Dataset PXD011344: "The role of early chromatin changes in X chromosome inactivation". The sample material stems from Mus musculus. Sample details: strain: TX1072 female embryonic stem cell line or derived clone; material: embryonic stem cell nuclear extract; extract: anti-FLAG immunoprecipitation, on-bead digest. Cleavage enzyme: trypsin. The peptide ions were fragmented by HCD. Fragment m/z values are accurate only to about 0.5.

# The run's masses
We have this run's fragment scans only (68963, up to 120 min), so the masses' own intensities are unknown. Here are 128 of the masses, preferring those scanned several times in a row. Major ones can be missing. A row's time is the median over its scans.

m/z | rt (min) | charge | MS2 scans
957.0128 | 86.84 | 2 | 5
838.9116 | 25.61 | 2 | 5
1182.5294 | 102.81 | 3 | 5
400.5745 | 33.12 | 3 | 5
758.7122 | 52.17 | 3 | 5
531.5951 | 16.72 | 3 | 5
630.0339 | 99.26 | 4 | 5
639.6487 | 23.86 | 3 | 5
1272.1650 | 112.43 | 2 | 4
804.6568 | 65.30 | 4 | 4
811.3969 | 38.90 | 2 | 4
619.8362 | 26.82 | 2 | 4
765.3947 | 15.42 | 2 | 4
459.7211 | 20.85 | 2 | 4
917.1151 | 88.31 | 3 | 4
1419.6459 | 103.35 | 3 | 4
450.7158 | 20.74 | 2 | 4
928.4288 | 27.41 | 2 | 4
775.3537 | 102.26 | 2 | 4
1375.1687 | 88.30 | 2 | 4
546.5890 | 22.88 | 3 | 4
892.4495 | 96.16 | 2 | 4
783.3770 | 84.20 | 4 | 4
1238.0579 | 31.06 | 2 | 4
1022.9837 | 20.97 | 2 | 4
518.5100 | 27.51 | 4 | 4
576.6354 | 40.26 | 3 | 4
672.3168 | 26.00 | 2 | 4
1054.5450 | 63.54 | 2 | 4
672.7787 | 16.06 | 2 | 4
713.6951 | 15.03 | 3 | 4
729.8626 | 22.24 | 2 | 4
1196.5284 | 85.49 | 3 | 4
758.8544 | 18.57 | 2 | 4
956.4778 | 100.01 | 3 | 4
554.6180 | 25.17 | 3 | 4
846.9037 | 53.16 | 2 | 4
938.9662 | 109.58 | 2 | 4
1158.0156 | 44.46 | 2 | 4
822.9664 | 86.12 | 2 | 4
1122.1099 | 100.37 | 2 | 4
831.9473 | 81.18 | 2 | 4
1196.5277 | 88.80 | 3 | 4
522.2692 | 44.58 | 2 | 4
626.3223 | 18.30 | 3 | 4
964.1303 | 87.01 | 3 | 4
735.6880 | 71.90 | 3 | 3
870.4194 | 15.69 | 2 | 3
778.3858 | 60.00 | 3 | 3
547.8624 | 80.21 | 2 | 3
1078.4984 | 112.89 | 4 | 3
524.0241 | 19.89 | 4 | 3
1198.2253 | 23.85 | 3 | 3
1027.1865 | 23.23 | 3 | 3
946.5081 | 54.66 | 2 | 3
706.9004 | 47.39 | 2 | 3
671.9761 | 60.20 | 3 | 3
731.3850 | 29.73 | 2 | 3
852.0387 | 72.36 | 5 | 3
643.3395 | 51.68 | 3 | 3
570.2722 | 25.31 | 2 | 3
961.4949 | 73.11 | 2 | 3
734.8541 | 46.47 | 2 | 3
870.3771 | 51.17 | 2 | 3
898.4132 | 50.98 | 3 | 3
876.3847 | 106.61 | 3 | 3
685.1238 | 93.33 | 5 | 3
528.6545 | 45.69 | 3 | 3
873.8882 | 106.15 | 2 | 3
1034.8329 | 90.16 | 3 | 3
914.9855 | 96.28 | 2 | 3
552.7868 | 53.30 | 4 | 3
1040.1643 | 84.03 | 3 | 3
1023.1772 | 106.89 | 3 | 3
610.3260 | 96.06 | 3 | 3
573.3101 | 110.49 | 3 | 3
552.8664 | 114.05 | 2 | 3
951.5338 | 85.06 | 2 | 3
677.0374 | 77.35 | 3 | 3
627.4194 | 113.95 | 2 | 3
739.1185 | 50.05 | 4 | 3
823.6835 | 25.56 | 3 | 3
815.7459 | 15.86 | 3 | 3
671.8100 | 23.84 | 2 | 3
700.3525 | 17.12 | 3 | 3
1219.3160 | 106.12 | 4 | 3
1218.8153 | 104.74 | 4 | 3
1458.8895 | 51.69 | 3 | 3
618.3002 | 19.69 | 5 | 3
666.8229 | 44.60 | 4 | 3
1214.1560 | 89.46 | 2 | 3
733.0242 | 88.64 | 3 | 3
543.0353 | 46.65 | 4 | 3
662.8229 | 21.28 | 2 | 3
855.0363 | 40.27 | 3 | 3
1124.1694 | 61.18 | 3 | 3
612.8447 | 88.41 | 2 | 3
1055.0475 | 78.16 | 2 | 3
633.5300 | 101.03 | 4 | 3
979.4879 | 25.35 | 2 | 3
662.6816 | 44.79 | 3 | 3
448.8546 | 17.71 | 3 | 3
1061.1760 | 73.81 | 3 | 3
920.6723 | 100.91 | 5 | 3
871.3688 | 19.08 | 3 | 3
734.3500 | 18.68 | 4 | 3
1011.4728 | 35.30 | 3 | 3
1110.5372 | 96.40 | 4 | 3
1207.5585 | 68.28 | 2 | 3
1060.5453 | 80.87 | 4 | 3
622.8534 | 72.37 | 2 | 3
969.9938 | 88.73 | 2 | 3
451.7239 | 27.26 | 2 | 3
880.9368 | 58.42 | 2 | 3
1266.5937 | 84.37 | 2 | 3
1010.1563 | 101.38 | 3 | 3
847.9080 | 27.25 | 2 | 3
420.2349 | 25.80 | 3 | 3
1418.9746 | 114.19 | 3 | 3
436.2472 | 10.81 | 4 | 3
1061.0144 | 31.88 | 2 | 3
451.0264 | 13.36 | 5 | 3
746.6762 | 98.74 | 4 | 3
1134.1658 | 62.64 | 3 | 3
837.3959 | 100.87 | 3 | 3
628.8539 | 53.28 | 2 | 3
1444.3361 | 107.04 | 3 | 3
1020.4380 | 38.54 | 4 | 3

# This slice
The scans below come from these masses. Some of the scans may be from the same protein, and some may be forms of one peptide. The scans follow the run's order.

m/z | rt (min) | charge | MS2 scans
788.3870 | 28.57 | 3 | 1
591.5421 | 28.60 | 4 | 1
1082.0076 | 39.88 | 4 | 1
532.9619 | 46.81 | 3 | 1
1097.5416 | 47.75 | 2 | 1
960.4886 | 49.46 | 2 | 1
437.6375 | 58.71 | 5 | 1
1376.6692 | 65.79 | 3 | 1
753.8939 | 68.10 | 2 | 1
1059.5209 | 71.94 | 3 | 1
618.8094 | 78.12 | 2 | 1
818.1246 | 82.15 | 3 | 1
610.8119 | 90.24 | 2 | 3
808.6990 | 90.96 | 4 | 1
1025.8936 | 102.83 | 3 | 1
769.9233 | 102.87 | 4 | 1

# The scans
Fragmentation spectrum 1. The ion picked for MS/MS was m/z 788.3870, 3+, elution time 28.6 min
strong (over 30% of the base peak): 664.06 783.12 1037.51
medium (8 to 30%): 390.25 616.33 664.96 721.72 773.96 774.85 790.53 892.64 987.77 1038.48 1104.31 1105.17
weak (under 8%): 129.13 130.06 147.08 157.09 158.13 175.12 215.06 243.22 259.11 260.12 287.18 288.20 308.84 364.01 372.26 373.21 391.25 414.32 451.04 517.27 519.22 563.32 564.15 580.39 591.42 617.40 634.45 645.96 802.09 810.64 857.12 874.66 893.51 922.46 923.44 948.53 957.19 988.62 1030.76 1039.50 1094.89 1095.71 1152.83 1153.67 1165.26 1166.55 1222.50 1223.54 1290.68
Suggested sequence: RFFEAAAEDGAGLQRQPETGGR, probability 99%
Source protein: MISP family member 3 (Misp3, A0A087WQ89)
Labelled peaks: 129.13: a1, 157.09: y1-H2O, 175.12: y1, 260.12: y5²⁺, 287.18: b2-NH3, 308.84: y6²⁺, 372.26: y4-H2O, 390.25: y4, 391.25: y4 M+1, 563.32: b4-NH3, 564.15: b4-NH3 M+1, 580.39: b4, 616.33: y6, 664.06: y13²⁺, 721.72: y14²⁺, 810.64: b15²⁺, 857.12: y17²⁺, 874.66: b16²⁺, 892.64: y18²⁺, 922.46: b8, 923.44: b8 M+1, 957.19: y19²⁺, 987.77: b18²⁺, 1030.76: y20²⁺, 1037.51: b9, 1038.48: b9 M+1, 1104.31: y21²⁺, 1222.50: b12

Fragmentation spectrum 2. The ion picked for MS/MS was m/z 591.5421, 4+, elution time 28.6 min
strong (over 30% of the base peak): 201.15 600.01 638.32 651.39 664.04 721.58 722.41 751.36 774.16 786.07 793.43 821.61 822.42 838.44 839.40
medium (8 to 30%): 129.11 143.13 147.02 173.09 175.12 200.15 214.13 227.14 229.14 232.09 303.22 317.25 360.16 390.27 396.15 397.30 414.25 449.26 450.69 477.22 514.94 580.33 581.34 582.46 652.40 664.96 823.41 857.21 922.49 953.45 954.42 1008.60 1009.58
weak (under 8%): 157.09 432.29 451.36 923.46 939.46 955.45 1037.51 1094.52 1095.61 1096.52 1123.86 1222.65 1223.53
Same neutral mass as scan 1, at another charge and at about the same time. Shared peaks include scan 1's b8, b9, b12, y1, y4, y13²⁺, y14²⁺ and y17²⁺.
Suggested sequence: RFFEAAAEDGAGLQRQPETGGR, probability 99%
Source protein: MISP family member 3 (Misp3, A0A087WQ89)
Labelled peaks: 129.11: a1, 157.09: y1-H2O, 175.12: y1, 214.13: y2-H2O, 232.09: y2, 390.27: y4, 397.30: b7²⁺, 450.69: y8²⁺, 451.36: b3, 514.94: y9²⁺, 580.33: b4, 600.01: y11²⁺, 638.32: y19³⁺, 651.39: b5, 652.40: b5 M+1, 664.04: y13²⁺, 721.58: y14²⁺, 786.07: y15²⁺, 793.43: b7, 821.61: y16²⁺, 857.21: y17²⁺, 922.49: b8, 923.46: b8 M+1, 1037.51: b9, 1094.52: b10, 1095.61: b10 M+1, 1222.65: b12, 1223.53: b12 M+1

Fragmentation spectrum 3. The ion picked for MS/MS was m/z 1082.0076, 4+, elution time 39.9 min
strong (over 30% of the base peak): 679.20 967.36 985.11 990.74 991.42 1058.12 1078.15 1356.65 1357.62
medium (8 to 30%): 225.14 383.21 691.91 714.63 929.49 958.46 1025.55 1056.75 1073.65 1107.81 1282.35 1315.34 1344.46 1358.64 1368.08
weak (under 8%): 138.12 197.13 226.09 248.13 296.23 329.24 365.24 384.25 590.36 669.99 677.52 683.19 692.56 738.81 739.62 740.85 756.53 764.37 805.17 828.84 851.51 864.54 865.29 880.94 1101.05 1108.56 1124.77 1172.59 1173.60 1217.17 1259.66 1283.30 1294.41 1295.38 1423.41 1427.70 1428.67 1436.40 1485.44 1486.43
Suggested sequence: no peptide assigned

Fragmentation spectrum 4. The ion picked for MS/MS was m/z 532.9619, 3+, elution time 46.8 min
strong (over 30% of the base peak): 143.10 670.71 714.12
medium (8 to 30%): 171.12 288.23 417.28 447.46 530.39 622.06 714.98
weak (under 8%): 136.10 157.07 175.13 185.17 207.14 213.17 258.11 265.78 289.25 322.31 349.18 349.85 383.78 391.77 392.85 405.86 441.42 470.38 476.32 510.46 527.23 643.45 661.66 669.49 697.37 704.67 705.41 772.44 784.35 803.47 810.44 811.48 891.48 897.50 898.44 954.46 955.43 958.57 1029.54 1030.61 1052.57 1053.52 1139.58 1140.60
Suggested sequence: GLSPGRAGEELIELR, probability 99%
Source protein: MISP family member 3 (Misp3, A0A087WQ89)
Labelled peaks: 143.10: a2, 157.07: y1-H2O, 171.12: b2, 175.13: y1, 258.11: b3, 265.78: y4²⁺, 288.23: y2, 417.28: y3, 447.46: y12³⁺, 530.39: y4, 622.06: y11²⁺, 643.45: y5, 670.71: y12²⁺, 714.12: y13²⁺, 772.44: y6, 954.46: b10, 955.43: b10 M+1, 958.57: y8, 1029.54: y9, 1030.61: y9 M+1

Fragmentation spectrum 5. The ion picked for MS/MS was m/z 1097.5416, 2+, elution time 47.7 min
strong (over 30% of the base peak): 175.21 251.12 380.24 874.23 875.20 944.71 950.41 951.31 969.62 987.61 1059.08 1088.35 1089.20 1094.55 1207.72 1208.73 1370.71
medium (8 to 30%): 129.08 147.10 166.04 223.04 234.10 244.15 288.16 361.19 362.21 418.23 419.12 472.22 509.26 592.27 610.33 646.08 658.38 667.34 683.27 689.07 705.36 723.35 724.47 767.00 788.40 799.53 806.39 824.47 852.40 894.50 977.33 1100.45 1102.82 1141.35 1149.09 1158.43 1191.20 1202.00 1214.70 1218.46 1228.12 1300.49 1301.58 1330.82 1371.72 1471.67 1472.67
Suggested sequence: LHEETLTYLNQGQSYEIR, probability 99%
Source protein: Transcription factor CP2-like protein 1 (Tfcp2l1, Q3UNW5)
Labelled peaks: 175.21: y1, 223.04: a2, 251.12: b2, 288.16: y2, 380.24: b3, 509.26: b4, 592.27: b5-H2O, 610.33: b5, 667.34: y5, 705.36: b6-H2O, 723.35: b6, 806.39: b7-H2O, 824.47: b7, 852.40: y7, 969.62: b8-H2O, 987.61: b8, 1088.35: prec-H2O²⁺, 1094.55: y9, 1100.45: b9, 1207.72: y10, 1208.73: y10 M+1, 1214.70: b10, 1370.71: y11, 1371.72: y11 M+1, 1471.67: y12, 1472.67: y12 M+1

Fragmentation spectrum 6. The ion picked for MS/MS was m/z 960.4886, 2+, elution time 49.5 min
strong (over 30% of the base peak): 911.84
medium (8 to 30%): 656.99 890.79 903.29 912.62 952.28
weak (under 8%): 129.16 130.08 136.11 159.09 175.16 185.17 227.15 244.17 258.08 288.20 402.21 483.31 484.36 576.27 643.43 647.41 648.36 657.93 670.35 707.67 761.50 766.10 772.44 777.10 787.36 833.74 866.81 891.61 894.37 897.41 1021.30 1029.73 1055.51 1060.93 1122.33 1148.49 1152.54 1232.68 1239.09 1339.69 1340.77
Compared with scan 4, this peptide measures about 323.10 Da heavier. Shared peaks include that scan's y1, y2, y5 and y6.
Suggested sequence: SRGLS[+79.9663]PGRAGEELIELR, probability 90%
Source protein: MISP family member 3 (Misp3, A0A087WQ89)
Labelled peaks: 175.16: y1, 288.20: y2, 483.31: b5-H3PO4, 484.36: b5-H3PO4 M+1, 643.43: y5, 772.44: y6, 911.84: prec-H3PO4²⁺, 952.28: prec-NH3²⁺, 1148.49: b11

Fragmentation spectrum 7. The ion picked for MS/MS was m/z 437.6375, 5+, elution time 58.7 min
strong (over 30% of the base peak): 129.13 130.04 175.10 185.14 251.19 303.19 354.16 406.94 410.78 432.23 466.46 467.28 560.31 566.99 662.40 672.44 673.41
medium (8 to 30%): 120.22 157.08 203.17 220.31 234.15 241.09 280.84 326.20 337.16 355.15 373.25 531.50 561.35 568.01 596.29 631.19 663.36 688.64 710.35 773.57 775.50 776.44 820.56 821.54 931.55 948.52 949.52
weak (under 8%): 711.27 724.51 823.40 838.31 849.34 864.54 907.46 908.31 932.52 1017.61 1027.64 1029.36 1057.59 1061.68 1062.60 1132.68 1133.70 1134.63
Suggested sequence: IHCLENVDKALQFLKEQR, probability 99%
Source protein: Spectrin beta chain, non-erythrocytic 1 (Sptbn1, Q62261) (or a close relative)
Labelled peaks: 120.22: immonium F, 157.08: y1-H2O, 175.10: y1, 234.15: b4²⁺ or b2-NH3, 251.19: b2, 280.84: y4²⁺, 303.19: y2, 326.20: a3, 337.16: y5²⁺ or b3-NH3, 354.16: b3, 355.15: b3 M+1, 410.78: y6²⁺, 432.23: y3, 467.28: b4, 531.50: y8²⁺, 560.31: y4, 561.35: y4 M+1, 566.99: y9²⁺, 596.29: b5, 631.19: y10²⁺, 673.41: y5, 688.64: y11²⁺, 710.35: b6, 711.27: b6 M+1, 820.56: y6, 821.54: y6 M+1, 931.55: y7-NH3, 948.52: y7, 949.52: y7 M+1, 1061.68: y8, 1132.68: y9, 1133.70: y9 M+1

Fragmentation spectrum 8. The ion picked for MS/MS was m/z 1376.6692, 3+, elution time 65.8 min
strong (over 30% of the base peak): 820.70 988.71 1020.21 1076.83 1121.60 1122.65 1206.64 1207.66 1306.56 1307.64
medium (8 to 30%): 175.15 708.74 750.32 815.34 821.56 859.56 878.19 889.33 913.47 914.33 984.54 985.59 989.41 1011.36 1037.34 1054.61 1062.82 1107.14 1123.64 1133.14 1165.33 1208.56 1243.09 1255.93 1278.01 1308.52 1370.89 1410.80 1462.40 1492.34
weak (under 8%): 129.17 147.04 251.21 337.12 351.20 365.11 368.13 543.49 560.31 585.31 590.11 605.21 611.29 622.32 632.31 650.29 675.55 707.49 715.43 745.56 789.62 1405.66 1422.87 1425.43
Suggested sequence: unidentified

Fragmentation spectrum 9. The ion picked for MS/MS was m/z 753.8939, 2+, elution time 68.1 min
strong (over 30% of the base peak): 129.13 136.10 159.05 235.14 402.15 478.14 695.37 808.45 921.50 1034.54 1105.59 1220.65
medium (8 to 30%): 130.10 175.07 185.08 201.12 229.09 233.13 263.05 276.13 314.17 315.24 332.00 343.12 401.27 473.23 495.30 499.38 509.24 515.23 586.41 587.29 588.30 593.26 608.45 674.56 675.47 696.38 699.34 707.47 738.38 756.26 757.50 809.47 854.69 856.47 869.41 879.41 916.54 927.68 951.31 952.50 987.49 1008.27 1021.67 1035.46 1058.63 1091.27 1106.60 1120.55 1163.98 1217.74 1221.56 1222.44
Suggested sequence: SAKDALLLWCQMK, probability 99%
Source protein: Spectrin beta chain, non-erythrocytic 1 (Sptbn1, Q62261) (or a close relative)
Labelled peaks: 129.13: y1-H2O, 402.15: b4, 473.23: b5, 509.24: y4, 586.41: b6, 695.37: y5, 699.34: b7, 808.45: y6, 809.47: y6 M+1, 921.50: y7, 1034.54: y8, 1035.46: y8 M+1, 1105.59: y9, 1106.60: y9 M+1, 1220.65: y10, 1221.56: y10 M+1

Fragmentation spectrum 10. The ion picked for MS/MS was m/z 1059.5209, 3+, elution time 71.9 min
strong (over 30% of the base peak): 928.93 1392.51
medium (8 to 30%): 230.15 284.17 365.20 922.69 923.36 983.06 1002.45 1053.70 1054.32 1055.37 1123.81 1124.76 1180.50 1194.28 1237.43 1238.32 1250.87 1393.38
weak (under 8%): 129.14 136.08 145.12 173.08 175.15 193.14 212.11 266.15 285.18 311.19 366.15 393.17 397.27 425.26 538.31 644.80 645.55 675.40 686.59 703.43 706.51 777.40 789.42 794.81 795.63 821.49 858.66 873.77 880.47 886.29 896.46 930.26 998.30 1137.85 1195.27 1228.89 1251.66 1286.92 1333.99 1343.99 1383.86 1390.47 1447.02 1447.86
Suggested sequence: TAGYPNVNIHN[+0.9840]FTTSWRDGMAFNALIHK, probability 60% / TAGYPNVNIHNFTTSWRDGMAFN[+0.9840]ALIHK, probability 20% / another sequence or form, probability 20%
Source protein: Spectrin beta chain, non-erythrocytic 1 (Sptbn1, Q62261), if the peptide is right
Labelled peaks under the best match: 129.14: y1-H2O, 136.08: immonium Y, 145.12: a2, 173.08: b2, 212.11: b3-H2O, 230.15: b3, 266.15: y2-H2O, 284.17: y2, 365.20: a4, 393.17: b4, 397.27: y3, 703.43: b7, 789.42: a8, 928.93: y24³⁺, 998.30: y17²⁺, 1002.45: y26³⁺, 1053.70: prec-H2O³⁺, 1055.37: y18²⁺, 1123.81: b20-H2O²⁺ or y19²⁺, 1180.50: y20²⁺, 1237.43: y21²⁺, 1392.51: y24²⁺

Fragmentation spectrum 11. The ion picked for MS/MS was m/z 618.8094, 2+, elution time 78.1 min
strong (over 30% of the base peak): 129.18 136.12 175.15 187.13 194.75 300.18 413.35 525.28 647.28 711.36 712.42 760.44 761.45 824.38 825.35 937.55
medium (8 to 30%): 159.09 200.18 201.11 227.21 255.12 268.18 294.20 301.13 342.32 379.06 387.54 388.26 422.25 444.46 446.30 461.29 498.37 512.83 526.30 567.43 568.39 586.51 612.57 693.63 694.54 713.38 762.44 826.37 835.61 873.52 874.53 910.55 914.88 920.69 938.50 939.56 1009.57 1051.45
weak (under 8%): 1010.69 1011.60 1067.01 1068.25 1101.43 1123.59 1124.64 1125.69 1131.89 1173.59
Suggested sequence: DALLLWCQM[+15.9949]K, probability 99%
Source protein: Spectrin beta chain, non-erythrocytic 1 (Sptbn1, Q62261) (or a close relative)
Labelled peaks: 129.18: y1-H2O, 187.13: b2, 294.20: y2, 300.18: b3, 413.35: b4, 422.25: y3, 498.37: a5, 525.28: y4, 694.54: b6-H2O, 711.36: y5, 824.38: y6, 825.35: y6 M+1, 937.55: y7, 938.50: y7 M+1

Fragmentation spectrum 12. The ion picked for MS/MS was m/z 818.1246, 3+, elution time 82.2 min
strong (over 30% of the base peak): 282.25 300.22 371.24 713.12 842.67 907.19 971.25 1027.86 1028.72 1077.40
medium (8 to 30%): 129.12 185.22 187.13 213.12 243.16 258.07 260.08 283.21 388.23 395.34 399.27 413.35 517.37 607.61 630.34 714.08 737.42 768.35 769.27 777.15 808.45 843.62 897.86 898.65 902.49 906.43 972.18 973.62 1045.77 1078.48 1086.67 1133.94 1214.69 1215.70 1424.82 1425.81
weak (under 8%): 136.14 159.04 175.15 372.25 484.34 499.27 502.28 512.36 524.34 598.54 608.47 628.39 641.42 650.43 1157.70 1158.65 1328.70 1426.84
Suggested sequence: VSLVLEQMQPLGALAGQAELTRK, probability 99%
Source protein: Isoform 2 of Cingulin (Cgn, P59242-2)
Labelled peaks: 129.12: y1-H2O, 159.04: a2, 187.13: b2, 282.25: b3-H2O, 300.22: b3, 371.24: a4, 399.27: b4, 484.34: a5, 499.27: y4-H2O, 512.36: b5, 517.37: y4, 628.39: y5-H2O, 641.42: b6, 713.12: y14²⁺, 777.15: y15²⁺, 842.67: y16²⁺, 902.49: y8, 906.43: y17²⁺, 971.25: y18²⁺, 973.62: y9, 1027.86: y19²⁺, 1077.40: y20²⁺, 1086.67: y10, 1133.94: y21²⁺, 1157.70: y11, 1158.65: y11 M+1, 1214.69: y12, 1215.70: y12 M+1, 1424.82: y14, 1425.81: y14 M+1

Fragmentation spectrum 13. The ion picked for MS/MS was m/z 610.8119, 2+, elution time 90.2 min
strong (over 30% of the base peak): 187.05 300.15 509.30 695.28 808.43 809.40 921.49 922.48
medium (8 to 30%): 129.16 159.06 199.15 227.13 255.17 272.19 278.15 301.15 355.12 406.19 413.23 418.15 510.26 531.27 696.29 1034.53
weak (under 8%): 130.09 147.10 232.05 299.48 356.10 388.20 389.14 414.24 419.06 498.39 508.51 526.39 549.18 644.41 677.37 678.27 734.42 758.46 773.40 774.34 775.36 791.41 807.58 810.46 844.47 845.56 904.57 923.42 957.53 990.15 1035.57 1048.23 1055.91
Compared with scan 11, the neutral mass is about 15.99 Da lighter. Recurring here: scan 11's b2, b3 and b4. Moved by the same mass: that scan's y2 to 278.15, y3 to 406.19, y4 to 509.30, y5 to 695.28, y6 to 808.43.
Suggested sequence: DALLLWCQMK, probability 99%
Source protein: Spectrin beta chain, non-erythrocytic 1 (Sptbn1, Q62261) (or a close relative)
Labelled peaks: 129.16: y1-H2O, 147.10: y1, 187.05: b2, 272.19: a3, 278.15: y2, 300.15: b3, 388.20: y3-H2O, 389.14: y3-NH3, 406.19: y3, 413.23: b4, 414.24: b4 M+1, 498.39: a5, 509.30: y4, 510.26: y4 M+1, 526.39: b5, 677.37: y5-H2O, 678.27: y5-NH3, 695.28: y5, 696.29: y5 M+1, 791.41: y6-NH3, 808.43: y6, 809.40: y6 M+1, 921.49: y7, 922.48: y7 M+1, 1034.53: y8, 1035.57: y8 M+1

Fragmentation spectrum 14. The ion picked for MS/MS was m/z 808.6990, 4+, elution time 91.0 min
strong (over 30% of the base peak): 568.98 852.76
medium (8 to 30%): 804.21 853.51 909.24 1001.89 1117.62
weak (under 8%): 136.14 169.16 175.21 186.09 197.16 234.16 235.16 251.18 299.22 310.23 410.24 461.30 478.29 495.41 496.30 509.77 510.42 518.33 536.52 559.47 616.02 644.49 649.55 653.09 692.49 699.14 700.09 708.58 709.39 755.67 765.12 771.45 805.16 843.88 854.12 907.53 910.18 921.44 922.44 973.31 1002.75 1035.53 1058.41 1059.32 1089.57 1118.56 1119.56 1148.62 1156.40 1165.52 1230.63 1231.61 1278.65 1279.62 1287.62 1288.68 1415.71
Suggested sequence: LHPAVQDGCPVLGQLPPLVAPSLLEQEVRR, probability 99%
Source protein: MISP family member 3 (Misp3, A0A087WQ89)
Labelled peaks: 251.18: b2, 509.77: b10²⁺, 568.98: y15³⁺, 616.02: b12²⁺, 699.14: y12²⁺, 708.58: b14²⁺, 765.12: b15²⁺, 852.76: y15²⁺, 909.24: y16²⁺, 921.44: b9, 922.44: b9 M+1, 973.31: y17²⁺, 1001.89: y18²⁺, 1058.41: y19²⁺, 1117.62: b11, 1118.56: b11 M+1

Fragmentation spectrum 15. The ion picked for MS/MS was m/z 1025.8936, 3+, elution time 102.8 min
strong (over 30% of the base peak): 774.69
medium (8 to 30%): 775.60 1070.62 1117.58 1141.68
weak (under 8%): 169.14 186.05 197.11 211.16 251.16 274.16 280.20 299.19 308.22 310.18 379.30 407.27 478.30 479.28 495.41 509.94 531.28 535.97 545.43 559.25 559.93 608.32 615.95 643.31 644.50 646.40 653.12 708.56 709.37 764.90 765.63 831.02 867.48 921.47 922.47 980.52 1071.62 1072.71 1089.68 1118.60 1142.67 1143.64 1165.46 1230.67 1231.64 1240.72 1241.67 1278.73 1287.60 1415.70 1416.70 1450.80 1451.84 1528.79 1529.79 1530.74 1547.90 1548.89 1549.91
Compared with scan 14, the neutral mass is about 156.11 Da lighter. The peaks in common include that scan's b2, b9, b10²⁺, b11, b12²⁺, b14²⁺ and b15²⁺. Moved by the same mass, divided by the ion's charge: that scan's y15²⁺ to 774.69 (y14²⁺ here).
Suggested sequence: LHPAVQDGCPVLGQLPPLVAPSLLEQEVR, probability 99%
Source protein: MISP family member 3 (Misp3, A0A087WQ89)
Labelled peaks: 251.16: b2, 509.94: b10²⁺, 531.28: y4, 535.97: y9²⁺, 559.25: b11²⁺, 615.95: b12²⁺, 644.50: b13²⁺, 646.40: b6, 708.56: b14²⁺, 764.90: b15²⁺, 774.69: y14²⁺, 921.47: b9, 922.47: b9 M+1, 1070.62: y9, 1071.62: y9 M+1, 1117.58: b11, 1118.60: b11 M+1, 1141.68: y10, 1142.67: y10 M+1, 1230.67: b12, 1231.64: b12 M+1, 1240.72: y11, 1241.67: y11 M+1, 1287.60: b13, 1415.70: b14, 1416.70: b14 M+1, 1450.80: y13, 1451.84: y13 M+1, 1528.79: b15, 1529.79: b15 M+1, 1547.90: y14, 1548.89: y14 M+1

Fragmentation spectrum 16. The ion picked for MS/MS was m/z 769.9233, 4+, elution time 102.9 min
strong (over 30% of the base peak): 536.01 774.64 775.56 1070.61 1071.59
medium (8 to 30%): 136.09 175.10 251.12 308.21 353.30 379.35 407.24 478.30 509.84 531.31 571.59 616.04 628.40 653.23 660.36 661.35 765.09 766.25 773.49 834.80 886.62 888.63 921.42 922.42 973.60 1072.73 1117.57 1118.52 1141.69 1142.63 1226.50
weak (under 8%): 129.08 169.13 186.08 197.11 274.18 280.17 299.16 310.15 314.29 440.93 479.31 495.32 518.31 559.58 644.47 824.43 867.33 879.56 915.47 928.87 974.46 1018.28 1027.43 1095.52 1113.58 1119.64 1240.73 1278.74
Suggested sequence: LHPAVQDGCPVLGQLPPLVAPSLLEQEVR via the M+1 peak, probability 99%
Source protein: MISP family member 3 (Misp3, A0A087WQ89)
Labelled peaks: 175.10: y1, 251.12: b2, 274.18: y2, 509.84: b10²⁺, 518.31: b5, 531.31: y4, 536.01: y9²⁺, 571.59: y10²⁺, 616.04: b12²⁺, 628.40: b6-H2O, 644.47: b13²⁺, 660.36: y5, 661.35: y5 M+1, 765.09: b15²⁺, 773.49: y6, 774.64: y14²⁺, 886.62: y7, 921.42: b9, 922.42: b9 M+1, 973.60: y8, 974.46: y8 M+1, 1070.61: y9, 1071.59: y9 M+1, 1095.52: b22²⁺, 1117.57: b11, 1118.52: b11 M+1, 1141.69: y10, 1142.63: y10 M+1, 1240.73: y11

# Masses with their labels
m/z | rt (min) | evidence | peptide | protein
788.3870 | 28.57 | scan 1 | RFFEAAAEDGAGLQRQPETGGR | Misp3
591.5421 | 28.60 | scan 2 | RFFEAAAEDGAGLQRQPETGGR | Misp3
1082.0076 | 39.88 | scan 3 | not assigned | -
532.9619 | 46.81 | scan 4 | GLSPGRAGEELIELR | Misp3
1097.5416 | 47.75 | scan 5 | LHEETLTYLNQGQSYEIR | Tfcp2l1
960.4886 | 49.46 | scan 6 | SRGLS[+79.9663]PGRAGEELIELR | Misp3
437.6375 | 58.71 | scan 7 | IHCLENVDKALQFLKEQR | Sptbn1 (or a close relative)
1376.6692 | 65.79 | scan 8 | not assigned | -
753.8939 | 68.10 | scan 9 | SAKDALLLWCQMK | Sptbn1 (or a close relative)
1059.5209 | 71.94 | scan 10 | TAGYPNVNIHN[+0.9840]FTTSWRDGMAFNALIHK (uncertain) | Sptbn1, if the peptide is right
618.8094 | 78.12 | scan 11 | DALLLWCQM[+15.9949]K | Sptbn1 (or a close relative)
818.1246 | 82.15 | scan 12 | VSLVLEQMQPLGALAGQAELTRK | Cgn
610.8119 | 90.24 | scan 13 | DALLLWCQMK | Sptbn1 (or a close relative)
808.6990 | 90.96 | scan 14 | LHPAVQDGCPVLGQLPPLVAPSLLEQEVRR | Misp3
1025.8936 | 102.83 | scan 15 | LHPAVQDGCPVLGQLPPLVAPSLLEQEVR | Misp3
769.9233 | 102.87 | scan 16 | LHPAVQDGCPVLGQLPPLVAPSLLEQEVR via the M+1 peak | Misp3

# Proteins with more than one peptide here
- Scans 1, 2, 4, 6, 14, 15 and 16: 5 peptides of MISP family member 3 (Misp3, A0A087WQ89). These scans cover residues 22-38 and 101-152 of its 206 residues.
- Scans 7, 9, 11 and 13: 3 peptides of Spectrin beta chain, non-erythrocytic 1 (Sptbn1, Q62261). These scans cover residues 110-127 and 174-186 of its 2363 residues. Each could also come from a close relative. Scan 10 may belong here too.